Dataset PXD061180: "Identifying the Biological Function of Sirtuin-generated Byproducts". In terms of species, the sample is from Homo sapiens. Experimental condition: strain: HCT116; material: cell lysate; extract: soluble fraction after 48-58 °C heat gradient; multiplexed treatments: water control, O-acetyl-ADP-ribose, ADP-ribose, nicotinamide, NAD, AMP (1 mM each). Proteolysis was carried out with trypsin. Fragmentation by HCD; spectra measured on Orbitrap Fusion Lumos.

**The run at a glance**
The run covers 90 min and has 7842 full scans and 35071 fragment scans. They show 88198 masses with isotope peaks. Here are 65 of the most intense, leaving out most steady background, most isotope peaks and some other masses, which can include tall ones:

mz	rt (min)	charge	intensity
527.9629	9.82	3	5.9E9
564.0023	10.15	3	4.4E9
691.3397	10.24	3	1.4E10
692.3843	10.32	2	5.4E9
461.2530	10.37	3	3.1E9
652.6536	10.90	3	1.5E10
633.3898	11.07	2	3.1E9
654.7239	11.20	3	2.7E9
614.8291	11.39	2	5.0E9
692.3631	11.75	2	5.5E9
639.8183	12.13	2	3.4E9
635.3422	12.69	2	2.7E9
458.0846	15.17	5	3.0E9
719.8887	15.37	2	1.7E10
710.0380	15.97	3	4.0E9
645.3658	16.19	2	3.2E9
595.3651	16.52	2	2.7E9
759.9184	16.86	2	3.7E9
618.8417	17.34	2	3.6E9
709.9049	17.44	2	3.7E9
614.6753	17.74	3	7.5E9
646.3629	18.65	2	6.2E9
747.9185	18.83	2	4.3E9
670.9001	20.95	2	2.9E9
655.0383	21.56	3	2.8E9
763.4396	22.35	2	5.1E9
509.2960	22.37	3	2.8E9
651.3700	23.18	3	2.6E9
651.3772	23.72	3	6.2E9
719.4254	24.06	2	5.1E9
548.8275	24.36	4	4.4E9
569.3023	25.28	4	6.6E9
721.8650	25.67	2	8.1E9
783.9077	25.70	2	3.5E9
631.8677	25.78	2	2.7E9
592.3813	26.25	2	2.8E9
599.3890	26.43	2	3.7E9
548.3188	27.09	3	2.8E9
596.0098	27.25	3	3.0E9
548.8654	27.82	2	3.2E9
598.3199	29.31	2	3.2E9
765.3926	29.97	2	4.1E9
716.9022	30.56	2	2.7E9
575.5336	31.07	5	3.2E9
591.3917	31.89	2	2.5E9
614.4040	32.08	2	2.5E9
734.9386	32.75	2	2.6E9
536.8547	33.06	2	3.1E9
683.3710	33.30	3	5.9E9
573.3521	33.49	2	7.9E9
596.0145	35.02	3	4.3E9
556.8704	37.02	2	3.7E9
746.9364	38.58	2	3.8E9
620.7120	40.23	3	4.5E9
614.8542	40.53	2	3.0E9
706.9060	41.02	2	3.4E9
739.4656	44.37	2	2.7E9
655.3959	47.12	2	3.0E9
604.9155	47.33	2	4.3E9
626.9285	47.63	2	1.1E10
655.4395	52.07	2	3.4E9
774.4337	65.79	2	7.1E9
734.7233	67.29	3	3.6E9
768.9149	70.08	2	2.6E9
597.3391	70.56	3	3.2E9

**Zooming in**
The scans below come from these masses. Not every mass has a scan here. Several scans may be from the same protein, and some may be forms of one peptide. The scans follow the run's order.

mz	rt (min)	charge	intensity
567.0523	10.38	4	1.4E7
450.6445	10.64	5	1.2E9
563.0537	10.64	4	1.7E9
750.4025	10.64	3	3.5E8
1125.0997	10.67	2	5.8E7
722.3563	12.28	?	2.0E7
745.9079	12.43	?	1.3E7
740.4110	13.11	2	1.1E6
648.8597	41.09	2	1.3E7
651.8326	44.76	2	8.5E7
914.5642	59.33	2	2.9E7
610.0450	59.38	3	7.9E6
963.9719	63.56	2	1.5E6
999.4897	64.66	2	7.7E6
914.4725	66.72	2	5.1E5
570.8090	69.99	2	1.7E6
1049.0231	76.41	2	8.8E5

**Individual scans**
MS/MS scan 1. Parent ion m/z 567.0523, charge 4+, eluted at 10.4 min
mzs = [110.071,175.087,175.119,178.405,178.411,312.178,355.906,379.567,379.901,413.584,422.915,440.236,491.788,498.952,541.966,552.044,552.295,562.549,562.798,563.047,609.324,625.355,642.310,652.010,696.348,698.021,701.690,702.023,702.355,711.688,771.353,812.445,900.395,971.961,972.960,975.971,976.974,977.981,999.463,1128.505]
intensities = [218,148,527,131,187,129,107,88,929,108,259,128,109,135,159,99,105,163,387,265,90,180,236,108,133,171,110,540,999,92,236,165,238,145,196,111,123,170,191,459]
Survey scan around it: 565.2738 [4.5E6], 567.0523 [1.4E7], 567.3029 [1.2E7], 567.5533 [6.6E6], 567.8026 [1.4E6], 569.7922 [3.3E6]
Peptide candidates:
  [TMTpro]-RK[TMTpro]EDEVEEW[Oxidation]QHR (highly likely)
From: Ezrin (EZR, P15311)
Peak labels: 110.07 -> Imm-H, 175.12 -> y1, 312.18 -> y2, 379.90 -> b4³⁺, 422.92 -> b5³⁺, 440.24 -> y3, 498.95 -> b7³⁺, 541.97 -> b8³⁺, 562.55 -> parent-H2O⁴⁺, 562.80 -> parent-NH3⁴⁺, 563.05 -> parent-NH3⁴⁺ M+1, 609.32 -> b9³⁺, 625.36 -> b5-NH3²⁺, 642.31 -> y4, 652.01 -> b10³⁺, 771.35 -> y5, 812.45 -> b8²⁺, 900.40 -> y6, 999.46 -> y7, 1128.51 -> y8

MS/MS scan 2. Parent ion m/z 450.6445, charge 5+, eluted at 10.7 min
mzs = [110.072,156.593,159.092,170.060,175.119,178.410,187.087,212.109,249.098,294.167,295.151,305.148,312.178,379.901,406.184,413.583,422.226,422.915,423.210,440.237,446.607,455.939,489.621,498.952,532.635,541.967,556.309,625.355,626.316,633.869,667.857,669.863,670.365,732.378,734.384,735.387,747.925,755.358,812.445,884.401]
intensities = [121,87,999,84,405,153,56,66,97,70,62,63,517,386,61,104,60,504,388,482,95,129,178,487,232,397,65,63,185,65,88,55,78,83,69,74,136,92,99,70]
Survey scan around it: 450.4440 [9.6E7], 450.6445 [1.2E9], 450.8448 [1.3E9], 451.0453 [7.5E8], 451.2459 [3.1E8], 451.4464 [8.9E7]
Against scan 1, the neutral mass is about 15.99 Da lighter. Recurring here: that scan's b4³⁺, b5³⁺, b7³⁺, b8²⁺, b8³⁺, y1, y2 and y3. Moved by the same mass: scan 1's y4 to 626.32, y5 to 755.36, y6 to 884.40.
Peptide candidates:
  [TMTpro]-RK[TMTpro]EDEVEEWQHR (almost certain)
From: Ezrin (EZR, P15311)
Peak labels: 110.07 -> Imm-H, 156.59 -> y2²⁺, 159.09 -> Imm-W, 175.12 -> y1, 212.11 -> y3-NH3²⁺, 294.17 -> y2-H2O, 295.15 -> y2-NH3, 305.15 -> y4-NH3²⁺, 312.18 -> y2, 379.90 -> b4³⁺, 422.23 -> y3-H2O, 422.92 -> b5³⁺, 423.21 -> y3-NH3, 440.24 -> y3, 455.94 -> b6³⁺, 498.95 -> b7³⁺, 541.97 -> b8³⁺, 625.36 -> b5-NH3²⁺, 626.32 -> y4, 633.87 -> b5²⁺, 747.93 -> b7²⁺, 755.36 -> y5, 812.45 -> b8²⁺, 884.40 -> y6

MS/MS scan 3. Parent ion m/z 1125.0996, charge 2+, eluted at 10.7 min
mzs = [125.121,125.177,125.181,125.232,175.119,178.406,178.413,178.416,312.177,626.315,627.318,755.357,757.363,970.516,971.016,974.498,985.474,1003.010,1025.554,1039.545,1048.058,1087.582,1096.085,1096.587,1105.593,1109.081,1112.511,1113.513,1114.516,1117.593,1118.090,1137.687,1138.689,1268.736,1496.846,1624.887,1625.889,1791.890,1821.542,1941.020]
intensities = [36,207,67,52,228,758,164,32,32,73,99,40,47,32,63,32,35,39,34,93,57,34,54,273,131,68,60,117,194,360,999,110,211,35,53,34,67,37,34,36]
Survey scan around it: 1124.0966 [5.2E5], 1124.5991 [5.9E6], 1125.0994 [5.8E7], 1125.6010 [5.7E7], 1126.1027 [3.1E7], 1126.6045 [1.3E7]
The same neutral mass as scan 2, in a different charge state and at about the same time. Shared peaks include that scan's y1, y2, y4 and y5.
Peptide candidates:
  [TMTpro]-RK[TMTpro]EDEVEEWQHR (highly likely)
From: Ezrin (EZR, P15311)
Peak labels: 175.12 -> y1, 312.18 -> y2, 626.32 -> y4, 755.36 -> y5, 1112.51 -> y8, 1137.69 -> b4

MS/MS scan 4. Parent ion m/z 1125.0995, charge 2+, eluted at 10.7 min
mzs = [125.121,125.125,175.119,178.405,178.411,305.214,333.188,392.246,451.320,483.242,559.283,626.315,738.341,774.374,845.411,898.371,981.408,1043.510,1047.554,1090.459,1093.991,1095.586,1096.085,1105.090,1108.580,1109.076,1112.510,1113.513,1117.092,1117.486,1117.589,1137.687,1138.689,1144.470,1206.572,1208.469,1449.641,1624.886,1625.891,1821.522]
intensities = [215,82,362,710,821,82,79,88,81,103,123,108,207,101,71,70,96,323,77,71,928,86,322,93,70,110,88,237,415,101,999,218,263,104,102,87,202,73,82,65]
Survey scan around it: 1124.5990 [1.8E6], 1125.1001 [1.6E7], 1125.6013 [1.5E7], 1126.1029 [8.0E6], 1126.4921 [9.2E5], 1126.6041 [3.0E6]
The same precursor as scan 3 and at about the same time. The peaks in common include scan 3's b4, y1, y4 and y8.
Peptide candidates:
  [TMTpro]-RK[TMTpro]EDEVEEWQHR (highly likely)
From: Ezrin (EZR, P15311)
Peak labels: 175.12 -> y1, 305.21 -> cleaved tag, 483.24 -> y7-H2O²⁺, 626.32 -> y4, 738.34 -> y5-NH3, 1112.51 -> y8, 1137.69 -> b4, 1138.69 -> b4 M+1

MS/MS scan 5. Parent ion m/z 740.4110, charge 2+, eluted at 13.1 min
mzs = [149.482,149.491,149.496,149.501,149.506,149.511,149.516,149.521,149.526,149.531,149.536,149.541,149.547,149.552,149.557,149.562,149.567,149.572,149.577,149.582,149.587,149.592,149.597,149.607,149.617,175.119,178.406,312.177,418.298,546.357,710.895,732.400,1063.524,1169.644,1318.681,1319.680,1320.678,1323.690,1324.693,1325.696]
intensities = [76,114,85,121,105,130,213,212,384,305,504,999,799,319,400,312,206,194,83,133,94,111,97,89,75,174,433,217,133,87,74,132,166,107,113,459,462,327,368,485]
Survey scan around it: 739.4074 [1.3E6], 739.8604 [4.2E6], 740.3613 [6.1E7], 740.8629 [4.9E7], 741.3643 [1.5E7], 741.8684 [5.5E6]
Peptide candidates:
  [TMTpro]-IQVWHAEHR (highly likely)
From: Ezrin (EZR, P15311)
Peak labels: 175.12 -> y1, 312.18 -> y2, 418.30 -> b1, 546.36 -> b2

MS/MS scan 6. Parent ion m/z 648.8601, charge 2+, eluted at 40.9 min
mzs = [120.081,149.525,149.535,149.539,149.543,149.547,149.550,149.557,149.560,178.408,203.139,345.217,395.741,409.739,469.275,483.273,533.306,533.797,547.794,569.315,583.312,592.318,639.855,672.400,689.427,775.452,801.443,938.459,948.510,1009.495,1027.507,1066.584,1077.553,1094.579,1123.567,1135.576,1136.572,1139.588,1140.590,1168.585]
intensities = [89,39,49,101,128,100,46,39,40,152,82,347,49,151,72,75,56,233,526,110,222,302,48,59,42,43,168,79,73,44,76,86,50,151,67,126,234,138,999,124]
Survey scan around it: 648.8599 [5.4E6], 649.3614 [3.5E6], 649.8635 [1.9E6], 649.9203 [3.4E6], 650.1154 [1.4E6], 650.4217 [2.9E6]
Peptide candidates:
  [TMTpro]-RIDEFEAL (almost certain)
From: Ezrin (EZR, P15311)
Peak labels: 120.08 -> Imm-F, 203.14 -> y2, 409.74 -> b4²⁺, 483.27 -> b5²⁺, 547.79 -> b6²⁺, 583.31 -> b7²⁺, 639.86 -> parent-H2O²⁺, 672.40 -> b3-NH3, 689.43 -> b3, 801.44 -> b4-NH3, 948.51 -> b5-NH3, 1066.58 -> a6, 1077.55 -> b6-NH3, 1094.58 -> b6

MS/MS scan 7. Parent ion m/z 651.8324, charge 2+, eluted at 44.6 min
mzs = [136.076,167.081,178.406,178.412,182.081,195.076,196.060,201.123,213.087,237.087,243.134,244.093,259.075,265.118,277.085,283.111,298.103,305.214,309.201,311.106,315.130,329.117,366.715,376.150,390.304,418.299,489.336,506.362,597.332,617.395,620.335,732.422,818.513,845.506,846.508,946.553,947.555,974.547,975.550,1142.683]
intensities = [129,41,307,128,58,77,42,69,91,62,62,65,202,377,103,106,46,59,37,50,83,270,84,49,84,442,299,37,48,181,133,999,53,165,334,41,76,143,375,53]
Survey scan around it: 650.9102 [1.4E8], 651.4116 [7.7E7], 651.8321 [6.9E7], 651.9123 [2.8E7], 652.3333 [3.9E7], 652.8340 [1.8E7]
Peptide candidates:
  [TMTpro]-IAQDLEM[Oxidation]Y (almost certain)
From: Ezrin (EZR, P15311) (or a close relative)
Peak labels: 136.08 -> Imm-Y, 182.08 -> y1, 243.13 -> internal-LE, 244.09 -> internal-QD, 259.08 -> internal-EM[Oxidation]-H2O, 265.12 -> y2-CH4SO, 277.09 -> internal-EM[Oxidation], 305.21 -> cleaved tag, 311.11 -> y2-H2O, 315.13 -> internal-AQD, 329.12 -> y2, 390.30 -> a1, 418.30 -> b1, 489.34 -> b2, 617.40 -> b3, 732.42 -> b4, 845.51 -> b5, 946.55 -> a6, 974.55 -> b6

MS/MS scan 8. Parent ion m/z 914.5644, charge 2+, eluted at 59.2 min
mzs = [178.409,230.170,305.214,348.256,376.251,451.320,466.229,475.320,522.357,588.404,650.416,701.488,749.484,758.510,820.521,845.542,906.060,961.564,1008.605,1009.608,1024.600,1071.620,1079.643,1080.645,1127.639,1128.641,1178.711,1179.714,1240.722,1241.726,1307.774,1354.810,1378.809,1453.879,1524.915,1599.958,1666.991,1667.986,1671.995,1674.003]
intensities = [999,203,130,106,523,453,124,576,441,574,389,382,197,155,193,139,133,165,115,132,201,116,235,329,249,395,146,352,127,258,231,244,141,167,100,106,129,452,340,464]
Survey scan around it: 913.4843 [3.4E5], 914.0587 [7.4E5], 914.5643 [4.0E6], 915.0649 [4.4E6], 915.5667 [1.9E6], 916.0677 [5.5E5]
Peptide candidates:
  [TMTpro]-AVLLGSYAVQAK[TMTpro] (almost certain)
From: Ezrin (EZR, P15311)
Peak labels: 305.21 -> cleaved tag, 348.26 -> a1, 376.25 -> b1, 451.32 -> y1, 475.32 -> b2, 522.36 -> y2, 588.40 -> b3, 650.42 -> y3, 701.49 -> b4, 749.48 -> y4, 758.51 -> b5, 820.52 -> y5, 845.54 -> b6, 1008.61 -> b7, 1009.61 -> b7 M+1, 1079.64 -> b8, 1127.64 -> y8, 1178.71 -> b9, 1240.72 -> y9

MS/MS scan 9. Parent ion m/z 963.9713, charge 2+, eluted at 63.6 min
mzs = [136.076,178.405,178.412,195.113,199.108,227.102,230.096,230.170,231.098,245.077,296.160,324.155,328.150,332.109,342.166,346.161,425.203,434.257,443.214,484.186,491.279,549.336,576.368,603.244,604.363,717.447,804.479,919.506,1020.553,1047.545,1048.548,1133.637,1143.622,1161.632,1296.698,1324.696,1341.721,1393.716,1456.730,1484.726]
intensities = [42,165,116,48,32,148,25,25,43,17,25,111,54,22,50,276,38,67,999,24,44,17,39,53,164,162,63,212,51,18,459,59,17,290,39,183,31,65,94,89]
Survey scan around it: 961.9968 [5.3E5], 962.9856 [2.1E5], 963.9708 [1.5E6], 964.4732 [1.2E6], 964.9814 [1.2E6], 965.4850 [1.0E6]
Peptide candidates:
  [TMTpro]-EGILSDEIYC[Carbamidomethyl]PPET (almost certain)
From: Ezrin (EZR, P15311)
Peak labels: 136.08 -> Imm-Y, 195.11 -> internal-PP, 199.11 -> internal-PE-CO, 227.10 -> internal-PE, 231.10 -> y2-H2O, 245.08 -> internal-DE, 324.16 -> internal-PPE, 328.15 -> y3-H2O, 332.11 -> internal-SDE, 346.16 -> y3, 425.20 -> y4-H2O, 434.26 -> b1, 443.21 -> y4, 484.19 -> internal-C[Carbamidomethyl]PPE, 491.28 -> b2, 576.37 -> a3, 603.24 -> y5, 604.36 -> b3, 717.45 -> b4, 804.48 -> b5, 919.51 -> b6, 1020.55 -> a7, 1048.55 -> b7, 1133.64 -> a8, 1143.62 -> b8-H2O, 1161.63 -> b8, 1296.70 -> a9, 1324.70 -> b9, 1456.73 -> a10, 1484.73 -> b10

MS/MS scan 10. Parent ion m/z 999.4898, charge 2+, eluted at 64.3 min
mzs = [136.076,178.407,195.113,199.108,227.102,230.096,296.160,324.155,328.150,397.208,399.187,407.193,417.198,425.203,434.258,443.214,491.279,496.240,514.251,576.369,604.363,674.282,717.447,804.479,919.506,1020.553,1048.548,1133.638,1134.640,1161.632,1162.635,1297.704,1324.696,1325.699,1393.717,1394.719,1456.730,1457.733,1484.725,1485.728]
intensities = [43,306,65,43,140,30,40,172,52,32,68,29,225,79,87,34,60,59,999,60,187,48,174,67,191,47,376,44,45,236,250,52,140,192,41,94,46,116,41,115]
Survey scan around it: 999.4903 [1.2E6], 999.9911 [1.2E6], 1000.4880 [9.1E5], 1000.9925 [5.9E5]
Relative to scan 9, the neutral mass is about 71.04 Da heavier. Shared peaks include scan 9's b3, b4, b5, b6, b7, b8, b9 and b10. Moved by the same mass: scan 9's y3 to 417.20 (y4 here), y4 to 514.25 (y5 here), y5 to 674.28 (y6 here).
Peptide candidates:
  [TMTpro]-EGILSDEIYC[Carbamidomethyl]PPETA (almost certain)
From: Ezrin (EZR, P15311)
Peak labels: 136.08 -> Imm-Y, 195.11 -> internal-PP, 199.11 -> internal-PE-CO, 227.10 -> internal-PE, 324.16 -> internal-PPE, 328.15 -> internal-PET, 399.19 -> y4-H2O, 417.20 -> y4, 425.20 -> internal-PPET, 434.26 -> b1, 491.28 -> b2, 496.24 -> y5-H2O, 514.25 -> y5, 576.37 -> a3, 604.36 -> b3, 674.28 -> y6, 717.45 -> b4, 804.48 -> b5, 919.51 -> b6, 1020.55 -> a7, 1048.55 -> b7, 1133.64 -> a8, 1134.64 -> a8 M+1, 1161.63 -> b8, 1162.64 -> b8 M+1, 1324.70 -> b9, 1325.70 -> b9 M+1, 1456.73 -> a10, 1484.73 -> b10

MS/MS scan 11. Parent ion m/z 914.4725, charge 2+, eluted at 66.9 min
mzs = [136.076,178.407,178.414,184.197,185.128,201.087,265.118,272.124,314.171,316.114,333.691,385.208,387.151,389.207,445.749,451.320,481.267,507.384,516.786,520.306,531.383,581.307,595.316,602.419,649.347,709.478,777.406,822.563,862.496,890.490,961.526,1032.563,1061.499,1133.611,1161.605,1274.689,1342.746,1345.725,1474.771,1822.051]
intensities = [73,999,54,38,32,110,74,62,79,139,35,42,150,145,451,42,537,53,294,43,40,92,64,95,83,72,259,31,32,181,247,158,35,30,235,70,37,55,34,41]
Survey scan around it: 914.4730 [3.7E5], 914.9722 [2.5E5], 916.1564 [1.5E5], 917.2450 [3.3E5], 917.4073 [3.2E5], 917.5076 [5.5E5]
Peptide candidates:
  [TMTpro]-SQEQLAAELAEYTA (almost certain)
From: Ezrin (EZR, P15311)
Peak labels: 136.08 -> Imm-Y, 272.12 -> internal-AAE, 314.17 -> internal-AEL, 385.21 -> internal-LAAE, 520.31 -> b2, 649.35 -> b3, 777.41 -> b4, 862.50 -> a5, 890.49 -> b5, 961.53 -> b6, 1032.56 -> b7, 1133.61 -> a8, 1161.61 -> b8, 1274.69 -> b9, 1345.73 -> b10, 1474.77 -> b11

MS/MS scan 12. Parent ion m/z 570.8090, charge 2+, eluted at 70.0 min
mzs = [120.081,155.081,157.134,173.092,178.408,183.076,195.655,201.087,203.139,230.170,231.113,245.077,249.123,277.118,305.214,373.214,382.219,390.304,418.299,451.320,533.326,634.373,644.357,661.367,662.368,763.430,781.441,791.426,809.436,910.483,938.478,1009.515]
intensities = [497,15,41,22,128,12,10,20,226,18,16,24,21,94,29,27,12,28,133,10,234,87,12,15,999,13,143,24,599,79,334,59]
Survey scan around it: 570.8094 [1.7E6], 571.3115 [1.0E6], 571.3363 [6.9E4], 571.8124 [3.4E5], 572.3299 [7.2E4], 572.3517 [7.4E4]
Relative to scan 6, this peptide measures about 156.10 Da lighter. Recurring here: scan 6's y2. Shifted by that mass: that scan's b3 to 533.33 (b2 here), b6 to 938.48 (b5 here).
Peptide candidates:
  [TMTpro]-IDEFEAL (highly likely)
From: Ezrin (EZR, P15311) (or a close relative)
Peak labels: 120.08 -> Imm-F, 173.09 -> internal-EA-CO, 183.08 -> internal-EA-H2O, 201.09 -> internal-EA, 203.14 -> y2, 245.08 -> internal-DE, 249.12 -> internal-EF-CO, 277.12 -> internal-EF, 305.21 -> cleaved tag, 390.30 -> a1, 418.30 -> b1, 533.33 -> b2, 634.37 -> a3, 644.36 -> b3-H2O, 662.37 -> b3, 781.44 -> a4, 791.43 -> b4-H2O, 809.44 -> b4, 910.48 -> a5, 938.48 -> b5, 1009.52 -> b6

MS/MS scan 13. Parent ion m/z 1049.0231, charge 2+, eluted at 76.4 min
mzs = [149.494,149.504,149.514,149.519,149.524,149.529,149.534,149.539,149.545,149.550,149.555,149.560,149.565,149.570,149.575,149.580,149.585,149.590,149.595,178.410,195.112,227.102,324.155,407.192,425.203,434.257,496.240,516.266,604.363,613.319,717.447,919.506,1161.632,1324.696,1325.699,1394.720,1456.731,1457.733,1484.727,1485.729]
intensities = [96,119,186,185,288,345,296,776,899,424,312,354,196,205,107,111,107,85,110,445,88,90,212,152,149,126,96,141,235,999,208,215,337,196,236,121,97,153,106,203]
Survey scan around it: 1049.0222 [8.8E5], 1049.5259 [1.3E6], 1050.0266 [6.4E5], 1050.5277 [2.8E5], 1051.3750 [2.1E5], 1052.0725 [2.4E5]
Compared with scan 10, this peptide measures about 99.07 Da heavier. Recurring here: that scan's b1, b3, b4, b6, b8, b9 and b10. Moved by the same mass: that scan's y4 to 516.27 (y5 here), y5 to 613.32 (y6 here).
Peptide candidates:
  [TMTpro]-EGILSDEIYC[Carbamidomethyl]PPETAV (almost certain)
From: Ezrin (EZR, P15311)
Peak labels: 324.16 -> internal-PPE, 425.20 -> internal-PPET, 434.26 -> b1, 496.24 -> internal-PPETA, 516.27 -> y5, 604.36 -> b3, 613.32 -> y6, 717.45 -> b4, 919.51 -> b6, 1161.63 -> b8, 1324.70 -> b9, 1325.70 -> b9 M+1, 1456.73 -> a10, 1457.73 -> a10 M+1, 1484.73 -> b10

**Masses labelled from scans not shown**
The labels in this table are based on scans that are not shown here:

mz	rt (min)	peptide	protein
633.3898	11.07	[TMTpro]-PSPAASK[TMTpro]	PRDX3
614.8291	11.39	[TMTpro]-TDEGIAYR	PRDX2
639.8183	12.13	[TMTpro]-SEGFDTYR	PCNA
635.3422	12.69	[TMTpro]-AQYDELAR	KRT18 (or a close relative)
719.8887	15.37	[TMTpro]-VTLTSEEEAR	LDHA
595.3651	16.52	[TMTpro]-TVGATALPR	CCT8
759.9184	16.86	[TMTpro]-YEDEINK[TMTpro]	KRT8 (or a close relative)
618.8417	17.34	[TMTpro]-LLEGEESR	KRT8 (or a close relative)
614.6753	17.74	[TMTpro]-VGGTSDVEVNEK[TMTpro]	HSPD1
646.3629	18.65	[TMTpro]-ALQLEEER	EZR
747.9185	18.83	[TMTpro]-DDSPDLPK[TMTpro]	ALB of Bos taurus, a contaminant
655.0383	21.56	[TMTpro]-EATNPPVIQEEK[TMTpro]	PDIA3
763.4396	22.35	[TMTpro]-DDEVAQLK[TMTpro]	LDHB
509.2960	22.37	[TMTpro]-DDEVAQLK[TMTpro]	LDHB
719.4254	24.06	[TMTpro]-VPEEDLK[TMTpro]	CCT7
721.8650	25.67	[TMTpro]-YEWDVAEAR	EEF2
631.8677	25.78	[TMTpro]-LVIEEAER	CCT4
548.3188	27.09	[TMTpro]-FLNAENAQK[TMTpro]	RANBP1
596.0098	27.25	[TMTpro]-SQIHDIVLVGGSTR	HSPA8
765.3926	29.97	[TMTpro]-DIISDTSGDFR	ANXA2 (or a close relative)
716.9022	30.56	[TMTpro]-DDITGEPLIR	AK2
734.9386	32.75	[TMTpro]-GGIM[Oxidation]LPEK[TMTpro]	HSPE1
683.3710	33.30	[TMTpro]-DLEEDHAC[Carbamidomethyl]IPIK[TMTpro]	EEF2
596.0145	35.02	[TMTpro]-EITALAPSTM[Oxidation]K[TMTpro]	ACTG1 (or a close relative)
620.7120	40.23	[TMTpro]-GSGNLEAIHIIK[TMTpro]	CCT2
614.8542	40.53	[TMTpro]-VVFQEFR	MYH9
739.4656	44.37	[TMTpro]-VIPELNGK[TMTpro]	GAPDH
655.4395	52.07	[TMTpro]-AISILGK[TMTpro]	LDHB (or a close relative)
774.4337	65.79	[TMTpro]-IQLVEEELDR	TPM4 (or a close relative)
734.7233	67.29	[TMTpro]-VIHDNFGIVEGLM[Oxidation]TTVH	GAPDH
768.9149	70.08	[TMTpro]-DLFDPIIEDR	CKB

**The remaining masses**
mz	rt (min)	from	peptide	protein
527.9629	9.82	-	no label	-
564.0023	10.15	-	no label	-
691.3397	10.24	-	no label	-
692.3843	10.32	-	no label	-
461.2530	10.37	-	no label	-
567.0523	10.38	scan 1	[TMTpro]-RK[TMTpro]EDEVEEW[Oxidation]QHR	EZR
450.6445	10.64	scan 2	[TMTpro]-RK[TMTpro]EDEVEEWQHR	EZR
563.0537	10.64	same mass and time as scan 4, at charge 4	[TMTpro]-RK[TMTpro]EDEVEEWQHR	EZR
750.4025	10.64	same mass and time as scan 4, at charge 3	[TMTpro]-RK[TMTpro]EDEVEEWQHR	EZR
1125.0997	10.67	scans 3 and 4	[TMTpro]-RK[TMTpro]EDEVEEWQHR	EZR
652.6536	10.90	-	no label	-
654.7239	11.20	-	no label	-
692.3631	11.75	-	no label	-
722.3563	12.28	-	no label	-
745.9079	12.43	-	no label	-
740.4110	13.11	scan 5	[TMTpro]-IQVWHAEHR	EZR
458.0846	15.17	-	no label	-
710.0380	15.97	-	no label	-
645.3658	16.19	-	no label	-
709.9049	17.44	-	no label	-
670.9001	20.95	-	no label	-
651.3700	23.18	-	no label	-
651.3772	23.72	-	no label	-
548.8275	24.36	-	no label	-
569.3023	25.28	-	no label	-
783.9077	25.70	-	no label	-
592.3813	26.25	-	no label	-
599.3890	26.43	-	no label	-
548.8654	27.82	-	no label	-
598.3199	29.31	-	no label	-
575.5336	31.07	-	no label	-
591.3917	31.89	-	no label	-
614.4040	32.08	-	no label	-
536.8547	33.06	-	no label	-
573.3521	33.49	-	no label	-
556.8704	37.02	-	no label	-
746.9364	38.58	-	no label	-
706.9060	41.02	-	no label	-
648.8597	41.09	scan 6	[TMTpro]-RIDEFEAL	EZR
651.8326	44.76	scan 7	[TMTpro]-IAQDLEM[Oxidation]Y	EZR (or a close relative)
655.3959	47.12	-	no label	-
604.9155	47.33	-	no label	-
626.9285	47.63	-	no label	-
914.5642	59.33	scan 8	[TMTpro]-AVLLGSYAVQAK[TMTpro]	EZR
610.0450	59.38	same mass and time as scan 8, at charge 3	[TMTpro]-AVLLGSYAVQAK[TMTpro]	EZR
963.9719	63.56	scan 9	[TMTpro]-EGILSDEIYC[Carbamidomethyl]PPET	EZR
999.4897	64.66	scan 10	[TMTpro]-EGILSDEIYC[Carbamidomethyl]PPETA	EZR
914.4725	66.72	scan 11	[TMTpro]-SQEQLAAELAEYTA	EZR
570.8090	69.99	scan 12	[TMTpro]-IDEFEAL	EZR (or a close relative)
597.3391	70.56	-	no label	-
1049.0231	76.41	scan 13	[TMTpro]-EGILSDEIYC[Carbamidomethyl]PPETAV	EZR

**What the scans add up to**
- Scans 1, 2, 3, 4, 5, 6, 7, 8, 9, 10, 11, 12 and 13: 10 peptides of Ezrin (EZR, P15311). These scans cover residues 108-133, 172-180, 194-201, 413-426, 437-448 and 579-586 of its 586 residues. 2 of the peptides could also come from a close relative.